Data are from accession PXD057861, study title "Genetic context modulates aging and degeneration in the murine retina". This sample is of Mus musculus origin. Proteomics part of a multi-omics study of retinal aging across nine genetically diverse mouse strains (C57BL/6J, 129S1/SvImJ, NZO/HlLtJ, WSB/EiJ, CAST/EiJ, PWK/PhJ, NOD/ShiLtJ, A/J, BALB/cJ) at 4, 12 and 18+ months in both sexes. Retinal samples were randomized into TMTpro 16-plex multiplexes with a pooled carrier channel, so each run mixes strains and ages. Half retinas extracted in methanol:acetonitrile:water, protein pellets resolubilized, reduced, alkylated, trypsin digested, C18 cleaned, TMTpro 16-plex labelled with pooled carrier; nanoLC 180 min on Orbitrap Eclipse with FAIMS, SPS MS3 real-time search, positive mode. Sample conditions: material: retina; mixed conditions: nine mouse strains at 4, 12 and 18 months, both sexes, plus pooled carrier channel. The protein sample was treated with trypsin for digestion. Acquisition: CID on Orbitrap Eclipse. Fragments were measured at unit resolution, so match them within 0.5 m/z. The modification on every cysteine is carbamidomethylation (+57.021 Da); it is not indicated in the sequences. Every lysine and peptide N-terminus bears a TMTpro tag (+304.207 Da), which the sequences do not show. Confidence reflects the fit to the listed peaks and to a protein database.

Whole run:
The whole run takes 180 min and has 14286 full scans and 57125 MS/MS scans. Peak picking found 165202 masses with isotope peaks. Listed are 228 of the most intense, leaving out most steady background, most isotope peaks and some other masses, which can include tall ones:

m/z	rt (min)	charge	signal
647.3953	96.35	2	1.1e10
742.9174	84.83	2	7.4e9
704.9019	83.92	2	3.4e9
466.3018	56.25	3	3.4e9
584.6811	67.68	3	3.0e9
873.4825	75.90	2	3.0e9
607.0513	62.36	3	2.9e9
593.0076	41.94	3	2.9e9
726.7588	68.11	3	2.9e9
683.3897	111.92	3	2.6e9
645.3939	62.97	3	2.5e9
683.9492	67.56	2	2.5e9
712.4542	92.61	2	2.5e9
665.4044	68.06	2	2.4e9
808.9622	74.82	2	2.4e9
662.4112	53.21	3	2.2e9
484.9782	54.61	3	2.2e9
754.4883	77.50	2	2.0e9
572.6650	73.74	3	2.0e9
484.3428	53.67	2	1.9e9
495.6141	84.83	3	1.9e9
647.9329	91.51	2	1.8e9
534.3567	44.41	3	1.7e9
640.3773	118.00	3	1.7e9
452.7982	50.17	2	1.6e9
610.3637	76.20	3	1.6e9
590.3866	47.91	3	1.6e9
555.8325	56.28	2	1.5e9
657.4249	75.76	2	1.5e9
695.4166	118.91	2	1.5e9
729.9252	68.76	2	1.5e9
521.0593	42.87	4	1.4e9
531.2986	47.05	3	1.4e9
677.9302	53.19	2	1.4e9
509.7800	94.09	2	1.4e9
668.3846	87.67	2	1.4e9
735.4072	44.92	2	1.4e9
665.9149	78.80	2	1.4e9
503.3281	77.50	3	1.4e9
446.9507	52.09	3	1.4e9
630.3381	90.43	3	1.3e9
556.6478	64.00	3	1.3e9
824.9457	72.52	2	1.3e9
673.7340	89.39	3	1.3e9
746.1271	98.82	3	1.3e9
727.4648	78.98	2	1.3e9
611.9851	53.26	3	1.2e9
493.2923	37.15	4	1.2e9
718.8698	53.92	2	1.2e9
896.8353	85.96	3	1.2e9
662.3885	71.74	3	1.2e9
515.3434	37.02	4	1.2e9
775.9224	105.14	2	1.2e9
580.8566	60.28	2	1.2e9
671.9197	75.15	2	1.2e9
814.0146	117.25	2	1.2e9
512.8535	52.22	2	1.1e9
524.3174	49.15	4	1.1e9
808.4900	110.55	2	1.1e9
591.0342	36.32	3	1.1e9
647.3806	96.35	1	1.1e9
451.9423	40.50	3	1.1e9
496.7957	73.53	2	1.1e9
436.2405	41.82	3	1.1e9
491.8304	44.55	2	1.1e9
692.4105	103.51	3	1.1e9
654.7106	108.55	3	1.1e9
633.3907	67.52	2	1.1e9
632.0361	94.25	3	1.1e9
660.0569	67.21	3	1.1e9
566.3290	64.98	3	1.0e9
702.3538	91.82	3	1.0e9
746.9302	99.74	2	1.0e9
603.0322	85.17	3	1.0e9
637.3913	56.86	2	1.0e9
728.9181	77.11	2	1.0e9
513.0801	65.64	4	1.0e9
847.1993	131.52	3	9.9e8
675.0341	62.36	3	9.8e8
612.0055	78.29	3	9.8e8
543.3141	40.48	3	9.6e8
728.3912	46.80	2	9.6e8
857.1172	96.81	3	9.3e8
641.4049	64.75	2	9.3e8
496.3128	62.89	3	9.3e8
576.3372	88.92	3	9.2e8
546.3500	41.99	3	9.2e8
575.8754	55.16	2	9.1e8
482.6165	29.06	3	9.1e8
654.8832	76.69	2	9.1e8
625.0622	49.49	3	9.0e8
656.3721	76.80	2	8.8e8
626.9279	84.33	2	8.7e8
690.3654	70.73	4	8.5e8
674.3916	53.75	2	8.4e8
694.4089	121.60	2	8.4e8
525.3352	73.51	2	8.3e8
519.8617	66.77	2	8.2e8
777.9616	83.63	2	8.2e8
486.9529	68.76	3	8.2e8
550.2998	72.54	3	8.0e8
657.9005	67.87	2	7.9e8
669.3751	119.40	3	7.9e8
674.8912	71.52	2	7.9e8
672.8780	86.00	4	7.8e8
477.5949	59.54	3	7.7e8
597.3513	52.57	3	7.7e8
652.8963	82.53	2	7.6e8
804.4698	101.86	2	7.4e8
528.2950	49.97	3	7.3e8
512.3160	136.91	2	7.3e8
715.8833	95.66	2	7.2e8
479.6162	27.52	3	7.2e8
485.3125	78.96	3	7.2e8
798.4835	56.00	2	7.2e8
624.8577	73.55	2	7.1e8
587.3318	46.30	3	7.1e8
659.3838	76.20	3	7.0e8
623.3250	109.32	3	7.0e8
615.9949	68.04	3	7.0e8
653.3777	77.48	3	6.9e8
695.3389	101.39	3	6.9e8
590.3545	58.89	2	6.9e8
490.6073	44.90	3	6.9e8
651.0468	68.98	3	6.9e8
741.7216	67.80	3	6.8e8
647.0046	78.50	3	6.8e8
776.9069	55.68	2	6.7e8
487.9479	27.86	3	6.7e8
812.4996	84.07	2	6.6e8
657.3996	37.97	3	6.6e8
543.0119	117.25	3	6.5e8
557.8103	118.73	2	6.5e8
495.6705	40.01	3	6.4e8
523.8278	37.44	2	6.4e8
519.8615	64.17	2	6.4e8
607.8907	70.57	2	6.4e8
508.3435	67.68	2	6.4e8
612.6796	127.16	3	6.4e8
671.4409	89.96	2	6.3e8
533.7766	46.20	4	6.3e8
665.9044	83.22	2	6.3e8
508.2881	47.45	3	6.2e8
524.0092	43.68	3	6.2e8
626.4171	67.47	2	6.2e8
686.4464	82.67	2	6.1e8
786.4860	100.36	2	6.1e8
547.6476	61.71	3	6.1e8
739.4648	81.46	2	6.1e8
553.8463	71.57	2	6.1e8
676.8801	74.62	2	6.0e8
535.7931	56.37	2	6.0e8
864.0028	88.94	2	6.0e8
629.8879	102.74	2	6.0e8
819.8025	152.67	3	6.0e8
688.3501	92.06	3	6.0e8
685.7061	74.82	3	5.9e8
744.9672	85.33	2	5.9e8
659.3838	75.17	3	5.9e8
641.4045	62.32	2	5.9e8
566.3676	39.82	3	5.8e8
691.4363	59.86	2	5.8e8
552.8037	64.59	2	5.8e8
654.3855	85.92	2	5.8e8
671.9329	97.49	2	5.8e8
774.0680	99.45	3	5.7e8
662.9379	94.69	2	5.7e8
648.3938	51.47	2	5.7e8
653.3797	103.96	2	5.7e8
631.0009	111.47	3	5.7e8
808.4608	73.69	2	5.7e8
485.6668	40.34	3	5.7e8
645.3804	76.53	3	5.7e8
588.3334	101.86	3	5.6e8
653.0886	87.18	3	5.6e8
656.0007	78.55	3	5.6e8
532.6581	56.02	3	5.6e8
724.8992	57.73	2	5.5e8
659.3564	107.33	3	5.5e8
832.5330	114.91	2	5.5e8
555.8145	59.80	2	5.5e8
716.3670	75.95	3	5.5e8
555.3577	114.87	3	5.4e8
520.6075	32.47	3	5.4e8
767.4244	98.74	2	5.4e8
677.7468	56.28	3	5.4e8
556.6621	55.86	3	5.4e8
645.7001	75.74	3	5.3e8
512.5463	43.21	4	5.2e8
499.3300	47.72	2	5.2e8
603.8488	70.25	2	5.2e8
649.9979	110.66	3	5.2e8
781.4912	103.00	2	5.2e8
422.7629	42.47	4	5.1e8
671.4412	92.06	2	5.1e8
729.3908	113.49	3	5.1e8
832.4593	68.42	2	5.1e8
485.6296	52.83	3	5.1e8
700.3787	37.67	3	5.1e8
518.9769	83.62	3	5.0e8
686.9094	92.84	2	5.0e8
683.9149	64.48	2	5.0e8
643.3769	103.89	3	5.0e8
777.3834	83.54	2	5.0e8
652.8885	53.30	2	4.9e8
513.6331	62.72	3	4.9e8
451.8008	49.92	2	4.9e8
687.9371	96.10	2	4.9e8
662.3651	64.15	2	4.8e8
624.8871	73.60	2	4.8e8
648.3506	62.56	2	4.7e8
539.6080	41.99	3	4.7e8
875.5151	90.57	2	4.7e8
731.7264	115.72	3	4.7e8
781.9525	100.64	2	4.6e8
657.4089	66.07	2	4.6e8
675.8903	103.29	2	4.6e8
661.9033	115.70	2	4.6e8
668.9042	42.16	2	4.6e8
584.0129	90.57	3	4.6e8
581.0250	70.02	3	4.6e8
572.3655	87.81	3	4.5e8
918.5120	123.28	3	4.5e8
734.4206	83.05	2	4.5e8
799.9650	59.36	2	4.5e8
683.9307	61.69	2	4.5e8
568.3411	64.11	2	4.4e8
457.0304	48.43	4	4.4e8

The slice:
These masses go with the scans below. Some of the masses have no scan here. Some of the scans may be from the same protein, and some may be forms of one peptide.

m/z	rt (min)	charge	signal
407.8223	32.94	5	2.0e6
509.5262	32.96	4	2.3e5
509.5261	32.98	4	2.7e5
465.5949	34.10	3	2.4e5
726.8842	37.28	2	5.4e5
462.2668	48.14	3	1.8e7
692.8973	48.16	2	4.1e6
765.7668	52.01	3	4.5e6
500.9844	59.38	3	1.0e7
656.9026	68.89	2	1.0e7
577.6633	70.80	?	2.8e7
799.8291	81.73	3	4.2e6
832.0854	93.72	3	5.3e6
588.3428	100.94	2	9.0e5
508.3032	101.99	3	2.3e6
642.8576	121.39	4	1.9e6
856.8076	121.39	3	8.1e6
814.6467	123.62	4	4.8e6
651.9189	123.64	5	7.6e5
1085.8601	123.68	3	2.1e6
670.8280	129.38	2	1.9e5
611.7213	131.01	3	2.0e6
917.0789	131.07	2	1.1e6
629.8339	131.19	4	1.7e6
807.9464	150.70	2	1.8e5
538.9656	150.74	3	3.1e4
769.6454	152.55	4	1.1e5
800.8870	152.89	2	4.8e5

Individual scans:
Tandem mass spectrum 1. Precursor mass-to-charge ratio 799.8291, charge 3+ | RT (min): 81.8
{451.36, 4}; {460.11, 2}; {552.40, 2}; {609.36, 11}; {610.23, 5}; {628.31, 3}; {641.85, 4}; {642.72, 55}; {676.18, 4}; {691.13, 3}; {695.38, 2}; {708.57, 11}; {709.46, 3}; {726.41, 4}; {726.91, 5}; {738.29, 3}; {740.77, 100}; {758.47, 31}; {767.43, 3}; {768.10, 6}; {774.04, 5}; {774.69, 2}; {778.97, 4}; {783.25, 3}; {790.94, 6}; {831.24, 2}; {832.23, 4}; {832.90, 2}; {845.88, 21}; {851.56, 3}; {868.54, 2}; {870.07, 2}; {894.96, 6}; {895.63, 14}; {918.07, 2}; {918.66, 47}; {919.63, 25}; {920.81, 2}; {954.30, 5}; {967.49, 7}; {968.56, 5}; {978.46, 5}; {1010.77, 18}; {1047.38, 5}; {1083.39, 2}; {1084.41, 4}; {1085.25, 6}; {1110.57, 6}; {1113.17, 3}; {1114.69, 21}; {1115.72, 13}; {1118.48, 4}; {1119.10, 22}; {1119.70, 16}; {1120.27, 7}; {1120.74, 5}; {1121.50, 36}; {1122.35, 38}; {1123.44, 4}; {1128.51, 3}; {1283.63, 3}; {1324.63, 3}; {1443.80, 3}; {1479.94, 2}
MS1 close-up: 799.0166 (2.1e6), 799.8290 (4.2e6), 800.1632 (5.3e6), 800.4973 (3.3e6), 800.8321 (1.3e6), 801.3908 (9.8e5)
Peak annotations:
451.36,y1
552.40,y2
609.36,y3
708.57,y4
918.66,y6
1114.69,y8
774.04,y9(2+)
954.30,y12(2+)
738.29,b4
851.56,b5
642.72,b6(2+)
691.13,b7(2+)
1479.94,b8
740.77,b8(2+)
845.88,b10(2+)
610.23,y3 isotope
709.46,y4 isotope
919.63,y6 isotope
1115.72,y8 isotope
Ranked matches:
  SVSCLKPVPIVGTK, 99%

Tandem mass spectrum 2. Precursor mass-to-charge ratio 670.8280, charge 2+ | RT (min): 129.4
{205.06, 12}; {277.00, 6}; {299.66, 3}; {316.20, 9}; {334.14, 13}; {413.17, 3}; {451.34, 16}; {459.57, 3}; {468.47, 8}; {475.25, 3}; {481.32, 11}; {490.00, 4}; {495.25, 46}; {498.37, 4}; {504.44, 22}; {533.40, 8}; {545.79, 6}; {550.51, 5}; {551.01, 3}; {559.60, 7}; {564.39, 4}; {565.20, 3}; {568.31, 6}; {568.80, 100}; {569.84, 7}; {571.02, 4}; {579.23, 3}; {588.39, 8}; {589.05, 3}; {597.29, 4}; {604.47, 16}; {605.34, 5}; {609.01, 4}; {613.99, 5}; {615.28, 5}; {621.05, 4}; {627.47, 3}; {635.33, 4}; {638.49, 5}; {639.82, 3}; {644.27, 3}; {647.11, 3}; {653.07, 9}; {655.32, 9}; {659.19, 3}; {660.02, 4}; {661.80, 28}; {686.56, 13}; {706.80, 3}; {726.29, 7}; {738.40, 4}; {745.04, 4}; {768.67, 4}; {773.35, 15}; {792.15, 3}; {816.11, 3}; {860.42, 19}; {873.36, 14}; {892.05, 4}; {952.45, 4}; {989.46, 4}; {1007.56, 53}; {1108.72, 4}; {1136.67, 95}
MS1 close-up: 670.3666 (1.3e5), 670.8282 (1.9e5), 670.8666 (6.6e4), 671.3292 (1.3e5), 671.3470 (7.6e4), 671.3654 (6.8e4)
Peak annotations:
205.06,y1
334.14,y2
481.32,y3
568.31,y4
655.32,y5
726.29,y6
873.36,y7
468.47,b1
615.28,b2
686.56,b3
773.35,b4
860.42,b5
1007.56,b6
1136.67,b7
316.20,y2-H2O
597.29,b2-H2O
989.46,b6-H2O
661.80,precursor-H2O(2+)
Ranked matches:
  YFASSFEW, 99%

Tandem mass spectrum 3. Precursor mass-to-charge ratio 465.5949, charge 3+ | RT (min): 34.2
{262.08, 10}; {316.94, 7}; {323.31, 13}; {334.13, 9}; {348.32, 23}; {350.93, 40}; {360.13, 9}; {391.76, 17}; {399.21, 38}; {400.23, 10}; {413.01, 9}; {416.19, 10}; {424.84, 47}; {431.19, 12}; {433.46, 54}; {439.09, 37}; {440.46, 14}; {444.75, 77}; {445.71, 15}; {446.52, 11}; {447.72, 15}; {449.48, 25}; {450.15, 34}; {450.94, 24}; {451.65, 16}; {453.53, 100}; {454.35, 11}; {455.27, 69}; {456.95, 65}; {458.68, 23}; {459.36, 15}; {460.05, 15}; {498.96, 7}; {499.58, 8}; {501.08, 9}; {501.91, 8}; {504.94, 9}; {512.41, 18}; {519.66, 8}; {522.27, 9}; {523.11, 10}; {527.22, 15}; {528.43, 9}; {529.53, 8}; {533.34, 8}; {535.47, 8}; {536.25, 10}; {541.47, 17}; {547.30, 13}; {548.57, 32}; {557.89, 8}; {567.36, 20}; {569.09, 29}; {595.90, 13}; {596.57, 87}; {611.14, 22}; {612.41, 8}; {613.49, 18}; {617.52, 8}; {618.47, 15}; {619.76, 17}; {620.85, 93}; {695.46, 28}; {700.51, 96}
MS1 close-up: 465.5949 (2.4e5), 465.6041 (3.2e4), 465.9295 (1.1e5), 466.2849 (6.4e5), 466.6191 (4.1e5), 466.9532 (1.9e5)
Peak annotations:
399.21,y3
512.41,y4
613.49,y5
700.51,y6
350.93,y6(2+)
433.46,b1
596.57,b2
695.46,b3
498.96,b6(2+)
611.14,b8(2+)
400.23,y3 isotope
Ranked matches:
  QYVSTIHSR, 99%

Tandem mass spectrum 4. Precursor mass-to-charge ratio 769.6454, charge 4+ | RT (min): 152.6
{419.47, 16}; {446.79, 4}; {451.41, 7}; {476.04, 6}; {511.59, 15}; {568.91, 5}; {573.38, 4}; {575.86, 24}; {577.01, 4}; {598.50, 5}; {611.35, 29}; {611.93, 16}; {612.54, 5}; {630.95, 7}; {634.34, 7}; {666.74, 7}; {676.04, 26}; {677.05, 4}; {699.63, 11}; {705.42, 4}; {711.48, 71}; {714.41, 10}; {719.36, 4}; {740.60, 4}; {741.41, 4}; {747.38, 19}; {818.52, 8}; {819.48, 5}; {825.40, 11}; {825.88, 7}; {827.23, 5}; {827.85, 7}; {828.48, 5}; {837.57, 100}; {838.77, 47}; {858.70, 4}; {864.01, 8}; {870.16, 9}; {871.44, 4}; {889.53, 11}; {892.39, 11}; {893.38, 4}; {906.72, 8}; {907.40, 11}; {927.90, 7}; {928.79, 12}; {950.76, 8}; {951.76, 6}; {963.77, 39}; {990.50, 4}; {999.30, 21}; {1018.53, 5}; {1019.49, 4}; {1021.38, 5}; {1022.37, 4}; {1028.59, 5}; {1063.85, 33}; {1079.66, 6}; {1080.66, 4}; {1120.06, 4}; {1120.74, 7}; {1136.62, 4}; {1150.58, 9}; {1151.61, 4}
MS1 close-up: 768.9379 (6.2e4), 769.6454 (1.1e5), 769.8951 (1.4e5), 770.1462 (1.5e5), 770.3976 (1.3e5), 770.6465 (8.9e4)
Peak annotations:
611.35,y5
837.57,y7
419.47,y7(2+)
1079.66,y9
714.41,y12(2+)
634.34,b3
892.39,b5
1021.38,b6
676.04,b9(2+)
711.48,b10(2+)
825.40,b12(2+)
907.40,b13(2+)
999.30,b15(2+)
1063.85,b16(2+)
575.86,y10(2+) or b7(2+)
963.77,y17(2+) or b14(2+)
1150.58,y10 or b7
838.77,y7 isotope
893.38,b5 isotope
1080.66,y9 isotope
Ranked matches:
  EAEEEEEAEAVEYLAELPEPLLLR, 99%

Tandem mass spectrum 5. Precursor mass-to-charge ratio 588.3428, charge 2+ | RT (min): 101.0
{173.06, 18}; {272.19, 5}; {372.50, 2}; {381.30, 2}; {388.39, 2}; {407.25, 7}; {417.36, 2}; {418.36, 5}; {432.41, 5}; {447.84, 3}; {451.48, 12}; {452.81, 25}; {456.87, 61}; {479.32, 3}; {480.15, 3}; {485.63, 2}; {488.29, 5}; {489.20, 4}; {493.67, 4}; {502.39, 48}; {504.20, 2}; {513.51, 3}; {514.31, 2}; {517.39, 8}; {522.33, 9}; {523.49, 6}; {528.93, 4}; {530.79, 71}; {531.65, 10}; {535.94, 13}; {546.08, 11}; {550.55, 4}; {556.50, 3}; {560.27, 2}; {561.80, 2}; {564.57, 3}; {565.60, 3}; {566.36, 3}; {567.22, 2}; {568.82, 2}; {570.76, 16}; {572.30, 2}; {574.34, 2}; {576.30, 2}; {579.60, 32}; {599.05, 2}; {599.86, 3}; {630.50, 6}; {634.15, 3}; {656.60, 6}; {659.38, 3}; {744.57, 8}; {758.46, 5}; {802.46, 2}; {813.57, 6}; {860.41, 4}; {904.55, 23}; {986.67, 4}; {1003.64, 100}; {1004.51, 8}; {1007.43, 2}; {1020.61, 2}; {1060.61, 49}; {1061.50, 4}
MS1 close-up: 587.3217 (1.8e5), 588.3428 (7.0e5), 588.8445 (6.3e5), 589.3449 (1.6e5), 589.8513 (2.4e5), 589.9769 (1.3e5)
Peak annotations:
173.06,y2
272.19,y3
546.08,y5
659.38,y6
758.46,y7
418.36,b1
517.39,b2
630.50,b3
744.57,b4
904.55,b5
1003.64,b6
1060.61,b7
986.67,b6-NH3
579.60,precursor-H2O(2+)
1004.51,b6 isotope
1061.50,b7 isotope
Ranked matches:
  LVLNCVGP, 99%

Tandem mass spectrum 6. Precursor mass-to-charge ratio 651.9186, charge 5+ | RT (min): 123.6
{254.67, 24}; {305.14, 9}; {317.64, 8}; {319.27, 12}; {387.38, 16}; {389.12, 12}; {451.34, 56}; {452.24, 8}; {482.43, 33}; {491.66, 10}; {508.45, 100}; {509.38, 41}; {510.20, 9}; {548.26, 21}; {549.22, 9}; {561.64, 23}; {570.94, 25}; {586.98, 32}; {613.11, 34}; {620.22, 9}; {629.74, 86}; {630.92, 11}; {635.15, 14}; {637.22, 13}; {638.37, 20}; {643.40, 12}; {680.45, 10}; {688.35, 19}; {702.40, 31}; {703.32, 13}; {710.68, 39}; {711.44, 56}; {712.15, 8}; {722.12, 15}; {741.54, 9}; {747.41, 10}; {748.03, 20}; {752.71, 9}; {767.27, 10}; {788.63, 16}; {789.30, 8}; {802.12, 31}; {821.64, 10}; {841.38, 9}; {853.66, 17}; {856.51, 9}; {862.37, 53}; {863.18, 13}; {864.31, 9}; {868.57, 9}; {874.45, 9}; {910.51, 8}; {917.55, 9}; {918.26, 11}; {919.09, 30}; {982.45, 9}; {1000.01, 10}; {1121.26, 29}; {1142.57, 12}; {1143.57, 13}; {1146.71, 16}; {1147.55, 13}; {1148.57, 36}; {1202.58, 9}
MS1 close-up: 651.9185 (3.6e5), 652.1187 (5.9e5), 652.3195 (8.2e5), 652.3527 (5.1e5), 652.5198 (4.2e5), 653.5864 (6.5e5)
Peak annotations:
451.34,y1
508.45,y2
319.27,y3(2+)
841.38,y11(2+)
548.26,b2
788.63,b11(2+)
862.37,b12(2+)
629.74,y8(2+) or b8(2+)
452.24,y1 isotope
509.38,y2 isotope
549.22,b2 isotope
Ranked matches:
  NESCSVNYTTDFIYQLYSEEGK, 90%

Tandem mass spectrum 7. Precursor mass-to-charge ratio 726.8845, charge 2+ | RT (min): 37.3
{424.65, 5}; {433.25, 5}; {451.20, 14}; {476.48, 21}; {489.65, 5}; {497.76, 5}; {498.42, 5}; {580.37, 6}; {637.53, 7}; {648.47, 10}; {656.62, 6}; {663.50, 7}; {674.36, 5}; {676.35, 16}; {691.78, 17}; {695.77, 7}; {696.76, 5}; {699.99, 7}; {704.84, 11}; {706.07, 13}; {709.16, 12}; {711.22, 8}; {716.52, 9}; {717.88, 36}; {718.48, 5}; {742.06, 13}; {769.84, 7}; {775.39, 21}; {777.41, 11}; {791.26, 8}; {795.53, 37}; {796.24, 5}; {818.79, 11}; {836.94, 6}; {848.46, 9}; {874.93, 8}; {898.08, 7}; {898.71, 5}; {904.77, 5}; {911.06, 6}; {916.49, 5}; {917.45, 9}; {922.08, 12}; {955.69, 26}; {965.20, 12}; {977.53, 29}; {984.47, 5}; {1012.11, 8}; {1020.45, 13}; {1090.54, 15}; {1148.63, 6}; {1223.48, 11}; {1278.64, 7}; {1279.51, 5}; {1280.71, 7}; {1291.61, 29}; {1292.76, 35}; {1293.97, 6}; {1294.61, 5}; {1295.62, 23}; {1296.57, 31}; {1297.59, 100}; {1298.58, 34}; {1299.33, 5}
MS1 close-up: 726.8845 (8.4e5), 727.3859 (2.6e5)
Peak annotations:
676.35,y6
1020.45,y9
433.25,b2
648.47,b4
777.41,b5
848.46,b6
977.53,b7
1090.54,b8
1278.64,b10
916.49,y8-NH3
717.88,precursor-H2O(2+)
1279.51,b10 isotope
Ranked matches:
  GASQEAELTSR, 99%

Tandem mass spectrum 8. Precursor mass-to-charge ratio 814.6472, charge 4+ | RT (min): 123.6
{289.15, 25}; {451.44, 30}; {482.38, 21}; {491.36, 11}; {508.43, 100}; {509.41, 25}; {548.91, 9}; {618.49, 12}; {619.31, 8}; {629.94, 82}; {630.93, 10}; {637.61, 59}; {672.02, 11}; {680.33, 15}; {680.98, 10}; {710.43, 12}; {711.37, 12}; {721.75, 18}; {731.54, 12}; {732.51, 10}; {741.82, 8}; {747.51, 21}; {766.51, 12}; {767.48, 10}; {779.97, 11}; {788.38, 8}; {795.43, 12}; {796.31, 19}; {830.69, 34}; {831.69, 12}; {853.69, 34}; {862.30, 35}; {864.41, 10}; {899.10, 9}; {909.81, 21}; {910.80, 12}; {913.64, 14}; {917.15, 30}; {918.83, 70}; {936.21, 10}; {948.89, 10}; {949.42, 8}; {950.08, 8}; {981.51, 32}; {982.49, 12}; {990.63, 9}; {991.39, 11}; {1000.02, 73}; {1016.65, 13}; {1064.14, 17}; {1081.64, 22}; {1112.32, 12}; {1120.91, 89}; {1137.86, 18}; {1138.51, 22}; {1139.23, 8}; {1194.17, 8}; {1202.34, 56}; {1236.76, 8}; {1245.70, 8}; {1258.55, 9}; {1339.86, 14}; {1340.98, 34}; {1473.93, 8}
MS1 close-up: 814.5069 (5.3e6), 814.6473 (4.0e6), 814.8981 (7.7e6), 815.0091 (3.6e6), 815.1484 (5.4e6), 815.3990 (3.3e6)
Same neutral mass as scan 6, in a different charge state and at about the same time. Shared peaks include that scan's b11(2+), b12(2+), y1 and y2.
Peak annotations:
451.44,y1
508.43,y2
637.61,y3
766.51,y4
853.69,y5
1016.65,y6
948.89,y13(2+)
1138.51,y16(2+)
795.43,b4
981.51,b6
1258.55,b8
788.38,b11(2+)
862.30,b12(2+)
918.83,b13(2+)
1064.14,b15(2+)
1120.91,b16(2+)
1202.34,b17(2+)
1245.70,b18(2+)
618.49,b3-NH3
864.41,b5-H2O
909.81,b13-H2O(2+)
1236.76,b18-H2O(2+)
491.36,y2-NH3 or b6(2+)
509.41,y2 isotope
982.49,b6 isotope
Ranked matches:
  NESCSVNYTTDFIYQLYSEEGK, 99%

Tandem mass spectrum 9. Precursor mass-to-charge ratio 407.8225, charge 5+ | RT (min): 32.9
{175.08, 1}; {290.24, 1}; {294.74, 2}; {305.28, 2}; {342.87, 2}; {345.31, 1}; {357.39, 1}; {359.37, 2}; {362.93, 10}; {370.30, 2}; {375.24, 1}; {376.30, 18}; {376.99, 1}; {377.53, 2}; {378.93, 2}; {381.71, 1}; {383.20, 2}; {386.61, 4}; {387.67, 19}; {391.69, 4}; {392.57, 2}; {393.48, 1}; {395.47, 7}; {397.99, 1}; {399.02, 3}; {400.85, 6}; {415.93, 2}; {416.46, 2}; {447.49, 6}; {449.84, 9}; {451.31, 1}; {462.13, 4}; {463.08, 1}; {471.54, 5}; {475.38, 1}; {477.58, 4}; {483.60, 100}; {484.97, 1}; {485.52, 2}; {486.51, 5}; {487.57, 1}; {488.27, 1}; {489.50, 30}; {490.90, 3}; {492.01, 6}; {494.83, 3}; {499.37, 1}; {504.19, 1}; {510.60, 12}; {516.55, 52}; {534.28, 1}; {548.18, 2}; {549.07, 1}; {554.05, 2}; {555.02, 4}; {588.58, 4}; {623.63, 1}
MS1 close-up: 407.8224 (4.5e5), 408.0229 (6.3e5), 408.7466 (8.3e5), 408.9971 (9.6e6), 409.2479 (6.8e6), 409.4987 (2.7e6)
Peak annotations:
486.51,y8(2+)
555.02,y9(2+)
449.84,y11(3+)
483.60,y12(3+)
516.55,y13(3+)
376.30,b1
489.50,b2
588.58,b3
510.60,y13-H2O(3+)
471.54,b2-H2O
387.67,b8-H2O(3+)
Ranked matches:
  ALVTTHHLM[+15.9949]VHGNER, 95%

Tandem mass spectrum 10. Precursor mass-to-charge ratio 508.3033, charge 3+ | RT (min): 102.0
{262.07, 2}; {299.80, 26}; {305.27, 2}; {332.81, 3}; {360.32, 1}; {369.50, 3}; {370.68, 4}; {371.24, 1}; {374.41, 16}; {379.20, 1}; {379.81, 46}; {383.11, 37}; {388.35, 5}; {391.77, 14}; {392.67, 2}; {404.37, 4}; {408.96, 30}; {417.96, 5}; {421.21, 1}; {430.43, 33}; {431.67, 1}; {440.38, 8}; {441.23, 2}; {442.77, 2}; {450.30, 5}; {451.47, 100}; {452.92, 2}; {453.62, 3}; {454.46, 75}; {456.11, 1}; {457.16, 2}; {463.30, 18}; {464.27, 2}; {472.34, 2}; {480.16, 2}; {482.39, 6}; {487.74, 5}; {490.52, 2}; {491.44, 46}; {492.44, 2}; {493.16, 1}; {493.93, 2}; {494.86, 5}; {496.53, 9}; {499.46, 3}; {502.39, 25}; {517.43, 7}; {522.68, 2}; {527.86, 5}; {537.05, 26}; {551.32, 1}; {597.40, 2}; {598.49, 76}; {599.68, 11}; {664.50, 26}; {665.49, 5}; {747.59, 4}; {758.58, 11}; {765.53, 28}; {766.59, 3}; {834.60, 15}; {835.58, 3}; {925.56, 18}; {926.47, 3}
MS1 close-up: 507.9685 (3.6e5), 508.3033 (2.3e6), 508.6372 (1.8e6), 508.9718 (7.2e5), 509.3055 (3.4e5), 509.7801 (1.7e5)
Peak annotations:
451.47,y1
598.49,y2
299.80,y2(2+)
758.58,y3
379.81,y3(2+)
430.43,y4(2+)
404.37,b1
517.43,b2
664.50,b3
765.53,b4
383.11,b4(2+)
925.56,b5
463.30,b5(2+)
537.05,b6(2+)
494.86,y5-H2O(2+)
499.46,b2-H2O
747.59,b4-H2O
374.41,b4-H2O(2+)
454.46,b5-H2O(2+)
527.86,b6-H2O(2+)
502.39,precursor-H2O(3+)
599.68,y2 isotope
665.49,b3 isotope
766.59,b4 isotope
926.47,b5 isotope
Ranked matches:
  VLFTCFK, 99%

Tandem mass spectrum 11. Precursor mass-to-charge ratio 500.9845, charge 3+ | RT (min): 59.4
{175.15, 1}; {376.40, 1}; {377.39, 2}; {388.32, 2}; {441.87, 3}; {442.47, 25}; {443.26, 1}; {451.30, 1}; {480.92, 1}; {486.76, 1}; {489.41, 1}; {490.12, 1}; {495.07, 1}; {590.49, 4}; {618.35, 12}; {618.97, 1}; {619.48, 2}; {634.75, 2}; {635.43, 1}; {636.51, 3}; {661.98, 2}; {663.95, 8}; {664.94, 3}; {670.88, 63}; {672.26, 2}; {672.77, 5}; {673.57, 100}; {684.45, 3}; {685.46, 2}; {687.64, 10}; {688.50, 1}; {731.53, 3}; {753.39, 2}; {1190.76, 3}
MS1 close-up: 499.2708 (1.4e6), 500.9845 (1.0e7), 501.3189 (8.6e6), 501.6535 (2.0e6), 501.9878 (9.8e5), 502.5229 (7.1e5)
Peak annotations:
442.47,y4(2+)
618.35,b3
731.53,b4
663.95,b6(2+)
Ranked matches:
  ALEIYKR, 99%

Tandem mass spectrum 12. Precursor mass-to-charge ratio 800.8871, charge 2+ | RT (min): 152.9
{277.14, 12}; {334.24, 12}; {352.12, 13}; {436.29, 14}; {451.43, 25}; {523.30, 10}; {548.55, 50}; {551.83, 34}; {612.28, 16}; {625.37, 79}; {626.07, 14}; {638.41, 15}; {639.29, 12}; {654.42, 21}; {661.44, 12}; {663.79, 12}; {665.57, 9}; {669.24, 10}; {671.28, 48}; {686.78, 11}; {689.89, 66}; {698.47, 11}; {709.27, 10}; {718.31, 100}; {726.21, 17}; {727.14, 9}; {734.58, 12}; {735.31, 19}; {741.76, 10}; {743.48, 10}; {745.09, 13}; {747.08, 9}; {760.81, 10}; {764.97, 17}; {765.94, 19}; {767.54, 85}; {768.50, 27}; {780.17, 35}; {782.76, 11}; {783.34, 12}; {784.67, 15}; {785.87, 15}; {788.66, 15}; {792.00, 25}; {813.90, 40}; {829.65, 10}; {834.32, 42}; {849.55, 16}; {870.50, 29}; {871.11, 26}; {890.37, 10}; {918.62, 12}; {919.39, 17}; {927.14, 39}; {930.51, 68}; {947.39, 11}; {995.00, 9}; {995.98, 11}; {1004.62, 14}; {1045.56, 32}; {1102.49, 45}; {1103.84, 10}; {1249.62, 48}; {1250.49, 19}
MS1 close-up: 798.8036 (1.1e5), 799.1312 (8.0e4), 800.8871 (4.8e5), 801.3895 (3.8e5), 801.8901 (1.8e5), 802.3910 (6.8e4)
Peak annotations:
352.12,y3
671.28,y6
834.32,y7
947.39,y8
436.29,b1
654.42,b3
767.54,b4
930.51,b5
1045.56,b6
1102.49,b7
1249.62,b8
792.00,precursor-H2O(2+)
768.50,b4 isotope
1250.49,b8 isotope
Ranked matches:
  MFAIYDGFEGF, 99%

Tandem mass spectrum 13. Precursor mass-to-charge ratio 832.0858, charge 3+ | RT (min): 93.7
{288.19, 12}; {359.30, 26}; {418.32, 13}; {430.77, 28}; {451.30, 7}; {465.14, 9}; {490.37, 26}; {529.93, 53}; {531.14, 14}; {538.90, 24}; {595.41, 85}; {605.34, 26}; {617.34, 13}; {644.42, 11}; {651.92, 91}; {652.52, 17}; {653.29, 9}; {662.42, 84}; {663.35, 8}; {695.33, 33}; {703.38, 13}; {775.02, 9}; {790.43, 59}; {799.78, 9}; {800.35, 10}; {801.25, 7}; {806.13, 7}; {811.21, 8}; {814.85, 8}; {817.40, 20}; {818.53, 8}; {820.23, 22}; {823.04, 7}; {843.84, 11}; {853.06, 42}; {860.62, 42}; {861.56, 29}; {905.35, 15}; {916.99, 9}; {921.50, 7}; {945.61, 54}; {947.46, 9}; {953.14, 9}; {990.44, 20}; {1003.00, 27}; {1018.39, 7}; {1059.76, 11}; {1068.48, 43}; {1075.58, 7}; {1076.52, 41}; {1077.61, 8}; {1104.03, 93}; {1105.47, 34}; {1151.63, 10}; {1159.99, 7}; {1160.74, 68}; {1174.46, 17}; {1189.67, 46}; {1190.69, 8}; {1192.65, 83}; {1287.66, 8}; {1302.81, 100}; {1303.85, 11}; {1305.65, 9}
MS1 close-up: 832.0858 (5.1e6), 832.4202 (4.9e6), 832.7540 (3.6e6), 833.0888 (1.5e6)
Peak annotations:
288.19,y2
359.30,y3
490.37,y4
605.34,y5
662.42,y6
790.43,y7
990.44,y9
1105.47,y10
1192.65,y11
1305.65,y12
418.32,b1
617.34,b3
860.62,b5
947.46,b6
1076.52,b7
538.90,b7(2+)
1189.67,b8
595.41,b8(2+)
1302.81,b9
651.92,b9(2+)
695.33,b10(2+)
817.40,b12(2+)
853.06,b13(2+)
916.99,b14(2+)
945.61,b15(2+)
1003.00,b16(2+)
1068.48,b17(2+)
1104.03,b18(2+)
1160.74,b19(2+)
1287.66,y12-H2O
1059.76,b17-H2O(2+)
1151.63,b19-H2O(2+)
644.42,y6-H2O or y12-H2O(2+)
663.35,y6 isotope
1077.61,b7 isotope
1190.69,b8 isotope
1303.85,b9 isotope
Ranked matches:
  IAQNESELISDEAQGDMALR, 99%

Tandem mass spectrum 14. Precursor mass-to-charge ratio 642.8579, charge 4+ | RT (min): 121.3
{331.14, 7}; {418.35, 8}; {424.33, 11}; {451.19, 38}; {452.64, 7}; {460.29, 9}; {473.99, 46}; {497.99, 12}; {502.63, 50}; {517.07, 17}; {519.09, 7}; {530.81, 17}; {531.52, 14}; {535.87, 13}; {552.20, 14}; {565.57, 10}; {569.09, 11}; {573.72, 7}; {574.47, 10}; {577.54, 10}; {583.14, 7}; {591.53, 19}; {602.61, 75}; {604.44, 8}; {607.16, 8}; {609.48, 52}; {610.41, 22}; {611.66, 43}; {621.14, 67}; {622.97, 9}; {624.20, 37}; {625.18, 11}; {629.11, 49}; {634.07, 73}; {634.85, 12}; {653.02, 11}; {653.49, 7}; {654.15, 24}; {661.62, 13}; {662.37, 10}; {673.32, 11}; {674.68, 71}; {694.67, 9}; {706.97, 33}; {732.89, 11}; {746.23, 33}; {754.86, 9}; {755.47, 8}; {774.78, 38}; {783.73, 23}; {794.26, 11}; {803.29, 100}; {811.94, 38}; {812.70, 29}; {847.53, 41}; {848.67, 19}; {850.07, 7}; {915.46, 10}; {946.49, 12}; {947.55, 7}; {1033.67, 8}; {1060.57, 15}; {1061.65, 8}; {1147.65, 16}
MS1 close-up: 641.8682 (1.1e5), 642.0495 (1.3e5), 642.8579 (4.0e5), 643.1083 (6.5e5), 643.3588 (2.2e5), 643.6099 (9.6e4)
Peak annotations:
451.19,y1
552.20,y2
609.48,y3
519.09,y8(2+)
583.14,y9(2+)
611.66,y10(2+)
662.37,y11(2+)
754.86,y12(2+)
783.73,y13(2+)
811.94,y14(2+)
418.35,b1
847.53,b5
946.49,b6
1060.57,b8
674.68,b10(2+)
591.53,y3-H2O
1147.65,y9-NH3
610.41,y3 isotope
848.67,b5 isotope
947.55,b6 isotope
1061.65,b8 isotope
Ranked matches:
  IGWADVGGWTGQGGSILGTK, 99%

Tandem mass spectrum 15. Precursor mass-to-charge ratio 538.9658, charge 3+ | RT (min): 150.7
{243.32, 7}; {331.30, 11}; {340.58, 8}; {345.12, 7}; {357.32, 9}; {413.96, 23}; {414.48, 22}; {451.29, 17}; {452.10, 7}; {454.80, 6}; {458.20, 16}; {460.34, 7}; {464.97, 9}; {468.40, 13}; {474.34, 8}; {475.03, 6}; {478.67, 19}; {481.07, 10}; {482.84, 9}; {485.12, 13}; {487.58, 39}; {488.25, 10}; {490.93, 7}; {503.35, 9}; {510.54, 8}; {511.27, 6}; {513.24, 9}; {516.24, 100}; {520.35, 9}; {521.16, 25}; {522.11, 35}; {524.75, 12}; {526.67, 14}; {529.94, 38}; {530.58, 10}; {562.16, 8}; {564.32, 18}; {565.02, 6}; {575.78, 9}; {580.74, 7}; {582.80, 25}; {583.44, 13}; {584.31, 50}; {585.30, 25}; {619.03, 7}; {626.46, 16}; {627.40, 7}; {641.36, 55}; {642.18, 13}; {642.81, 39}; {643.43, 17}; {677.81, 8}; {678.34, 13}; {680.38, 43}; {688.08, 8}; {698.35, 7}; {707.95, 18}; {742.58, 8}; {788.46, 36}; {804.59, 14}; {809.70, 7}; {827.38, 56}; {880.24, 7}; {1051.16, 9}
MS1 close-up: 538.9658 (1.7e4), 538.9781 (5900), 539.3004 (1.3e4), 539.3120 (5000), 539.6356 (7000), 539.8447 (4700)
Peak annotations:
331.30,y3
584.31,y6
641.36,y7
788.46,y8
680.38,b3
827.38,b4
516.24,b6(2+)
565.02,b7(2+)
642.81,b9(2+)
678.34,b10(2+)
742.58,b11(2+)
585.30,y6 isotope
642.18,y7 isotope
Ranked matches:
  FVEFFGPGVAQL, 99%

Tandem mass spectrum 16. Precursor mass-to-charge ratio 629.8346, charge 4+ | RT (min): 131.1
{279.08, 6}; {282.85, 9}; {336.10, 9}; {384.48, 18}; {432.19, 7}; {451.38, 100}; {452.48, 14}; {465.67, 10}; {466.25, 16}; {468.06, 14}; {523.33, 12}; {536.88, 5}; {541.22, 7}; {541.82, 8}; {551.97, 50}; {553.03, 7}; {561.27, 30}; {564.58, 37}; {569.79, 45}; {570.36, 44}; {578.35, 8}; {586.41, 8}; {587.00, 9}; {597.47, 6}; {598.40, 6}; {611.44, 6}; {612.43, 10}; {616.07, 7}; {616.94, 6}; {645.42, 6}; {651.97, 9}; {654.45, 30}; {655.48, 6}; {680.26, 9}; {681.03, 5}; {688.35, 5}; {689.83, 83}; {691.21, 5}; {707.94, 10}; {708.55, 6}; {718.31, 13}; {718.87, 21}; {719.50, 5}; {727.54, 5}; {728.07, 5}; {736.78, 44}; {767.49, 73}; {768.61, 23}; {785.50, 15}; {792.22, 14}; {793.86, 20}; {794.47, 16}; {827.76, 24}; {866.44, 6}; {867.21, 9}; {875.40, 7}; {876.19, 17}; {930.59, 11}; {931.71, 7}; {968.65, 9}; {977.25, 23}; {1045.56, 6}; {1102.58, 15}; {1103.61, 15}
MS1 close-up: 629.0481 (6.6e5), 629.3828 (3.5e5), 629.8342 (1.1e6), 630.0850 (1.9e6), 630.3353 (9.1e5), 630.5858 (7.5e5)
Relative to scan 12, the neutral mass is about 915.55 Da heavier. The peaks in common include scan 12's b3, b4, b5, b6 and b7.
Peak annotations:
451.38,y1
564.58,y2
282.85,y2(2+)
468.06,y6(2+)
569.79,y8(2+)
707.94,y10(2+)
736.78,y11(2+)
793.86,y12(2+)
654.45,b3
767.49,b4
930.59,b5
1045.56,b6
523.33,b6(2+)
1102.58,b7
551.97,b7(2+)
689.83,b9(2+)
718.31,b10(2+)
792.22,b11(2+)
827.76,b12(2+)
977.25,b15(2+)
727.54,y11-H2O(2+)
866.44,y13-H2O(2+)
452.48,y1 isotope
655.48,b3 isotope
768.61,b4 isotope
931.71,b5 isotope
Ranked matches:
  MFAIYDGFEGFANGQIK, 99%

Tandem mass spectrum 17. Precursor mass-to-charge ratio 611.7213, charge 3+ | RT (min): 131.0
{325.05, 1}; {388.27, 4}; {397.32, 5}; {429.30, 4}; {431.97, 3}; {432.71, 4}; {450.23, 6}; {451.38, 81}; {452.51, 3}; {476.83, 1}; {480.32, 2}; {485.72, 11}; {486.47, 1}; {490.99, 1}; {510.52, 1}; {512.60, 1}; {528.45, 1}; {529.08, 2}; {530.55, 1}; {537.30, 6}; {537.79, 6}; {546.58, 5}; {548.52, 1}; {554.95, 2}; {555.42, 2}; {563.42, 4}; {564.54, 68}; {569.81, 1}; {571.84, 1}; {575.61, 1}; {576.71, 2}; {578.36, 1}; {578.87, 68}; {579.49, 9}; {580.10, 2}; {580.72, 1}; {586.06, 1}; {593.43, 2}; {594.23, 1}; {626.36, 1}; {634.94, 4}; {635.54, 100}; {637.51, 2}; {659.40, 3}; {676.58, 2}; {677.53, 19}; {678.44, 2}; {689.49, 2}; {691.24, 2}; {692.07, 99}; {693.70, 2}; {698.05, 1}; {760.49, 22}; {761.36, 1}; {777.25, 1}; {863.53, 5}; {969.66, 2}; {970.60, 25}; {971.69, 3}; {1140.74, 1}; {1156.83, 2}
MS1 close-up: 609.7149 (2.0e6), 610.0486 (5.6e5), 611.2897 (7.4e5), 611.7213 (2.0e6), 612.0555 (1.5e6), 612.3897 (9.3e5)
Peak annotations:
451.38,y1
564.54,y2
677.53,y3
863.53,y4
537.30,y6(2+)
689.49,b4
760.49,b5
429.30,b6(2+)
970.60,b7
485.72,b7(2+)
1156.83,b8
578.87,b8(2+)
635.54,b9(2+)
692.07,b10(2+)
452.51,y1 isotope
678.44,y3 isotope
761.36,b5 isotope
971.69,b7 isotope
Ranked matches:
  LVDGAPLWLLK, 99%

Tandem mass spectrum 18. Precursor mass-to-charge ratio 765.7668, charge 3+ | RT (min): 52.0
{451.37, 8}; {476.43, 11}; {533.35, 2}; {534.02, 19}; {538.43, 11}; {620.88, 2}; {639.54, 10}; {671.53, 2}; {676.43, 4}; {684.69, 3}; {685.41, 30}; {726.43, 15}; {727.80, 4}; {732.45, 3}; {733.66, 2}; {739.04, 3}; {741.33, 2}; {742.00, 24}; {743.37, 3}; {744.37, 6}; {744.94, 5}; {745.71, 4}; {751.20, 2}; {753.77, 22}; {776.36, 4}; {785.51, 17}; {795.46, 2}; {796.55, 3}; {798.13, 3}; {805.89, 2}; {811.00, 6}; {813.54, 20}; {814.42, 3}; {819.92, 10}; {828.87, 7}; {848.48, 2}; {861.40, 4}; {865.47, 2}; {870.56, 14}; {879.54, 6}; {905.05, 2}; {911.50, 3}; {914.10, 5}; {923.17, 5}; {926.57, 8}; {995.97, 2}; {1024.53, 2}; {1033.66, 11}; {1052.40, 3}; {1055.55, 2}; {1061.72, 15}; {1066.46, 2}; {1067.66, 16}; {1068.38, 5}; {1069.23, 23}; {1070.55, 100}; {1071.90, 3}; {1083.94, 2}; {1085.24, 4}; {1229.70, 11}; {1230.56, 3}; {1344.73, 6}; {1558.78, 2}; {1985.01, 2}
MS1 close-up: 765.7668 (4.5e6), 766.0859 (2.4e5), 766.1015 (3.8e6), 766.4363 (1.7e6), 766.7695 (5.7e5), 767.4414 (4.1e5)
Peak annotations:
451.37,y1
538.43,y2
639.54,y3
726.43,y4
813.54,y5
926.57,y6
1055.55,y7
1229.70,y9
1344.73,y10
1558.78,y12
476.43,b3(2+)
534.02,b4(2+)
620.88,b6(2+)
685.41,b7(2+)
742.00,b8(2+)
785.51,b9(2+)
828.87,b10(2+)
879.54,b11(2+)
923.17,b12(2+)
795.46,y5-H2O
796.55,y5-NH3
676.43,b7-H2O(2+)
819.92,b10-H2O(2+)
870.56,b11-H2O(2+)
914.10,b12-H2O(2+)
814.42,y5 isotope
1230.56,y9 isotope
Ranked matches:
  KVDDSSELSSTSK, 99%

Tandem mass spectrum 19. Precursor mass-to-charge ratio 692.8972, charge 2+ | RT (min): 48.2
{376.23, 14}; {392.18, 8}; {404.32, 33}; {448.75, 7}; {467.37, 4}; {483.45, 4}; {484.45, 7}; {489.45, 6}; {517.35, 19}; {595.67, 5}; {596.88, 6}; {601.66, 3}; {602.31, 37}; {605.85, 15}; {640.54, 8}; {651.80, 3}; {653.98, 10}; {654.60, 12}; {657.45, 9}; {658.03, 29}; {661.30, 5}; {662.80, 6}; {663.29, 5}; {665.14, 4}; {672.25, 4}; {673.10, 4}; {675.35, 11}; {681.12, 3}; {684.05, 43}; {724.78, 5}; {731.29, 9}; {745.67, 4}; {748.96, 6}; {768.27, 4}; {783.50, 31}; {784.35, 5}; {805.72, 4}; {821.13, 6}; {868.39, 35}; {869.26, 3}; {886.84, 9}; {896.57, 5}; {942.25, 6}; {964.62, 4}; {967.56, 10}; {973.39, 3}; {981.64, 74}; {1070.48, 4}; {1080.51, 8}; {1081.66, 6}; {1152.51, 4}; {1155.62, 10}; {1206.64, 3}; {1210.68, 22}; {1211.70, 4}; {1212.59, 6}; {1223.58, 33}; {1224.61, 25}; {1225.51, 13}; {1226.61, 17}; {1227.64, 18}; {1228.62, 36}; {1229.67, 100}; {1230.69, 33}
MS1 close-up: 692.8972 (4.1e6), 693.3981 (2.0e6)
Peak annotations:
602.31,y5
731.29,y6
868.39,y7
981.64,y8
404.32,b1
517.35,b2
654.60,b3
783.50,b4
392.18,b4(2+)
896.57,b5
967.56,b6
1081.66,b7
1210.68,b8
605.85,b8(2+)
376.23,a1
489.45,a2
684.05,precursor-H2O(2+)
784.35,b4 isotope
869.26,y7 isotope
1211.70,b8 isotope
Ranked matches:
  VIHELANER, 99%

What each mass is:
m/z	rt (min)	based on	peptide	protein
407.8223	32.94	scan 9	ALVTTHHLM[+15.9949]VHGNER	Snap91
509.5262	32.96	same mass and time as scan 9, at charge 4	ALVTTHHLM[+15.9949]VHGNER	Snap91
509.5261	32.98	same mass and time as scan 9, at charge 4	ALVTTHHLM[+15.9949]VHGNER	Snap91
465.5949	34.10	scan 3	QYVSTIHSR	Nup205
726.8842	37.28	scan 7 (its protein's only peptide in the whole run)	GASQEAELTSR	Mpdz (rests on one peptide)
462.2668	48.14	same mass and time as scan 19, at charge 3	VIHELANER	Top2b
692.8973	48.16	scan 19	VIHELANER	Top2b
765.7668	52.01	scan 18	KVDDSSELSSTSK	Opn1mw
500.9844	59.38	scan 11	ALEIYKR	Snap91
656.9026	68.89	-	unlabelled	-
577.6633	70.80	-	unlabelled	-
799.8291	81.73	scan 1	SVSCLKPVPIVGTK	Sccpdh
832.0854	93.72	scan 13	IAQNESELISDEAQGDMALR	Myo6
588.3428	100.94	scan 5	LVLNCVGP	Sccpdh
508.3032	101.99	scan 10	VLFTCFK	Top2b (or a close relative)
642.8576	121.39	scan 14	IGWADVGGWTGQGGSILGTK	Pfkp
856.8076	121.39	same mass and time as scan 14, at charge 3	IGWADVGGWTGQGGSILGTK	Pfkp
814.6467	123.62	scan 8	NESCSVNYTTDFIYQLYSEEGK	Pfkp
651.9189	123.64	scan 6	NESCSVNYTTDFIYQLYSEEGK	Pfkp
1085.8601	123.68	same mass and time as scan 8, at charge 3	NESCSVNYTTDFIYQLYSEEGK	Pfkp
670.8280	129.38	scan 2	YFASSFEW	Fbxo2
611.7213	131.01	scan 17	LVDGAPLWLLK	Fbxo2
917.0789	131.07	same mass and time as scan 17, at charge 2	LVDGAPLWLLK	Fbxo2
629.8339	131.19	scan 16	MFAIYDGFEGFANGQIK	Pfkp
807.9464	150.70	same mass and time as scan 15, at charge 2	FVEFFGPGVAQL	Aco1
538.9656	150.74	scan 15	FVEFFGPGVAQL	Aco1
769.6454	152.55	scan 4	EAEEEEEAEAVEYLAELPEPLLLR	Fbxo2
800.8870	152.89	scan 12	MFAIYDGFEGF	Pfkp

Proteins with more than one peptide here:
- Scans 1 and 5: 2 peptides of Saccharopine dehydrogenase-like oxidoreductase (Sccpdh, Q8R127). These scans cover residues 94-101 and 215-228 of its 429 residues.
- Scans 2, 4 and 17: 3 peptides of F-box only protein 2 (Fbxo2, Q80UW2). These scans cover residues 38-61, 85-95 and 172-179 of its 297 residues.
- Scans 6, 8, 12, 14 and 16: 4 peptides of ATP-dependent 6-phosphofructokinase, platelet type (Pfkp, Q9WUA3). These scans cover residues 442-458, 460-479 and 637-658 of its 784 residues.
- Scans 9 and 11: 2 peptides of Clathrin coat assembly protein AP180 (Snap91, Q61548). These scans cover residues 78-92 and 233-239 of its 901 residues.
- Scans 10 and 19: 2 peptides of DNA topoisomerase 2-beta (Top2b, Q64511). These scans cover residues 297-305 and 738-744 of its 1612 residues. 1 of the peptides could also come from a close relative.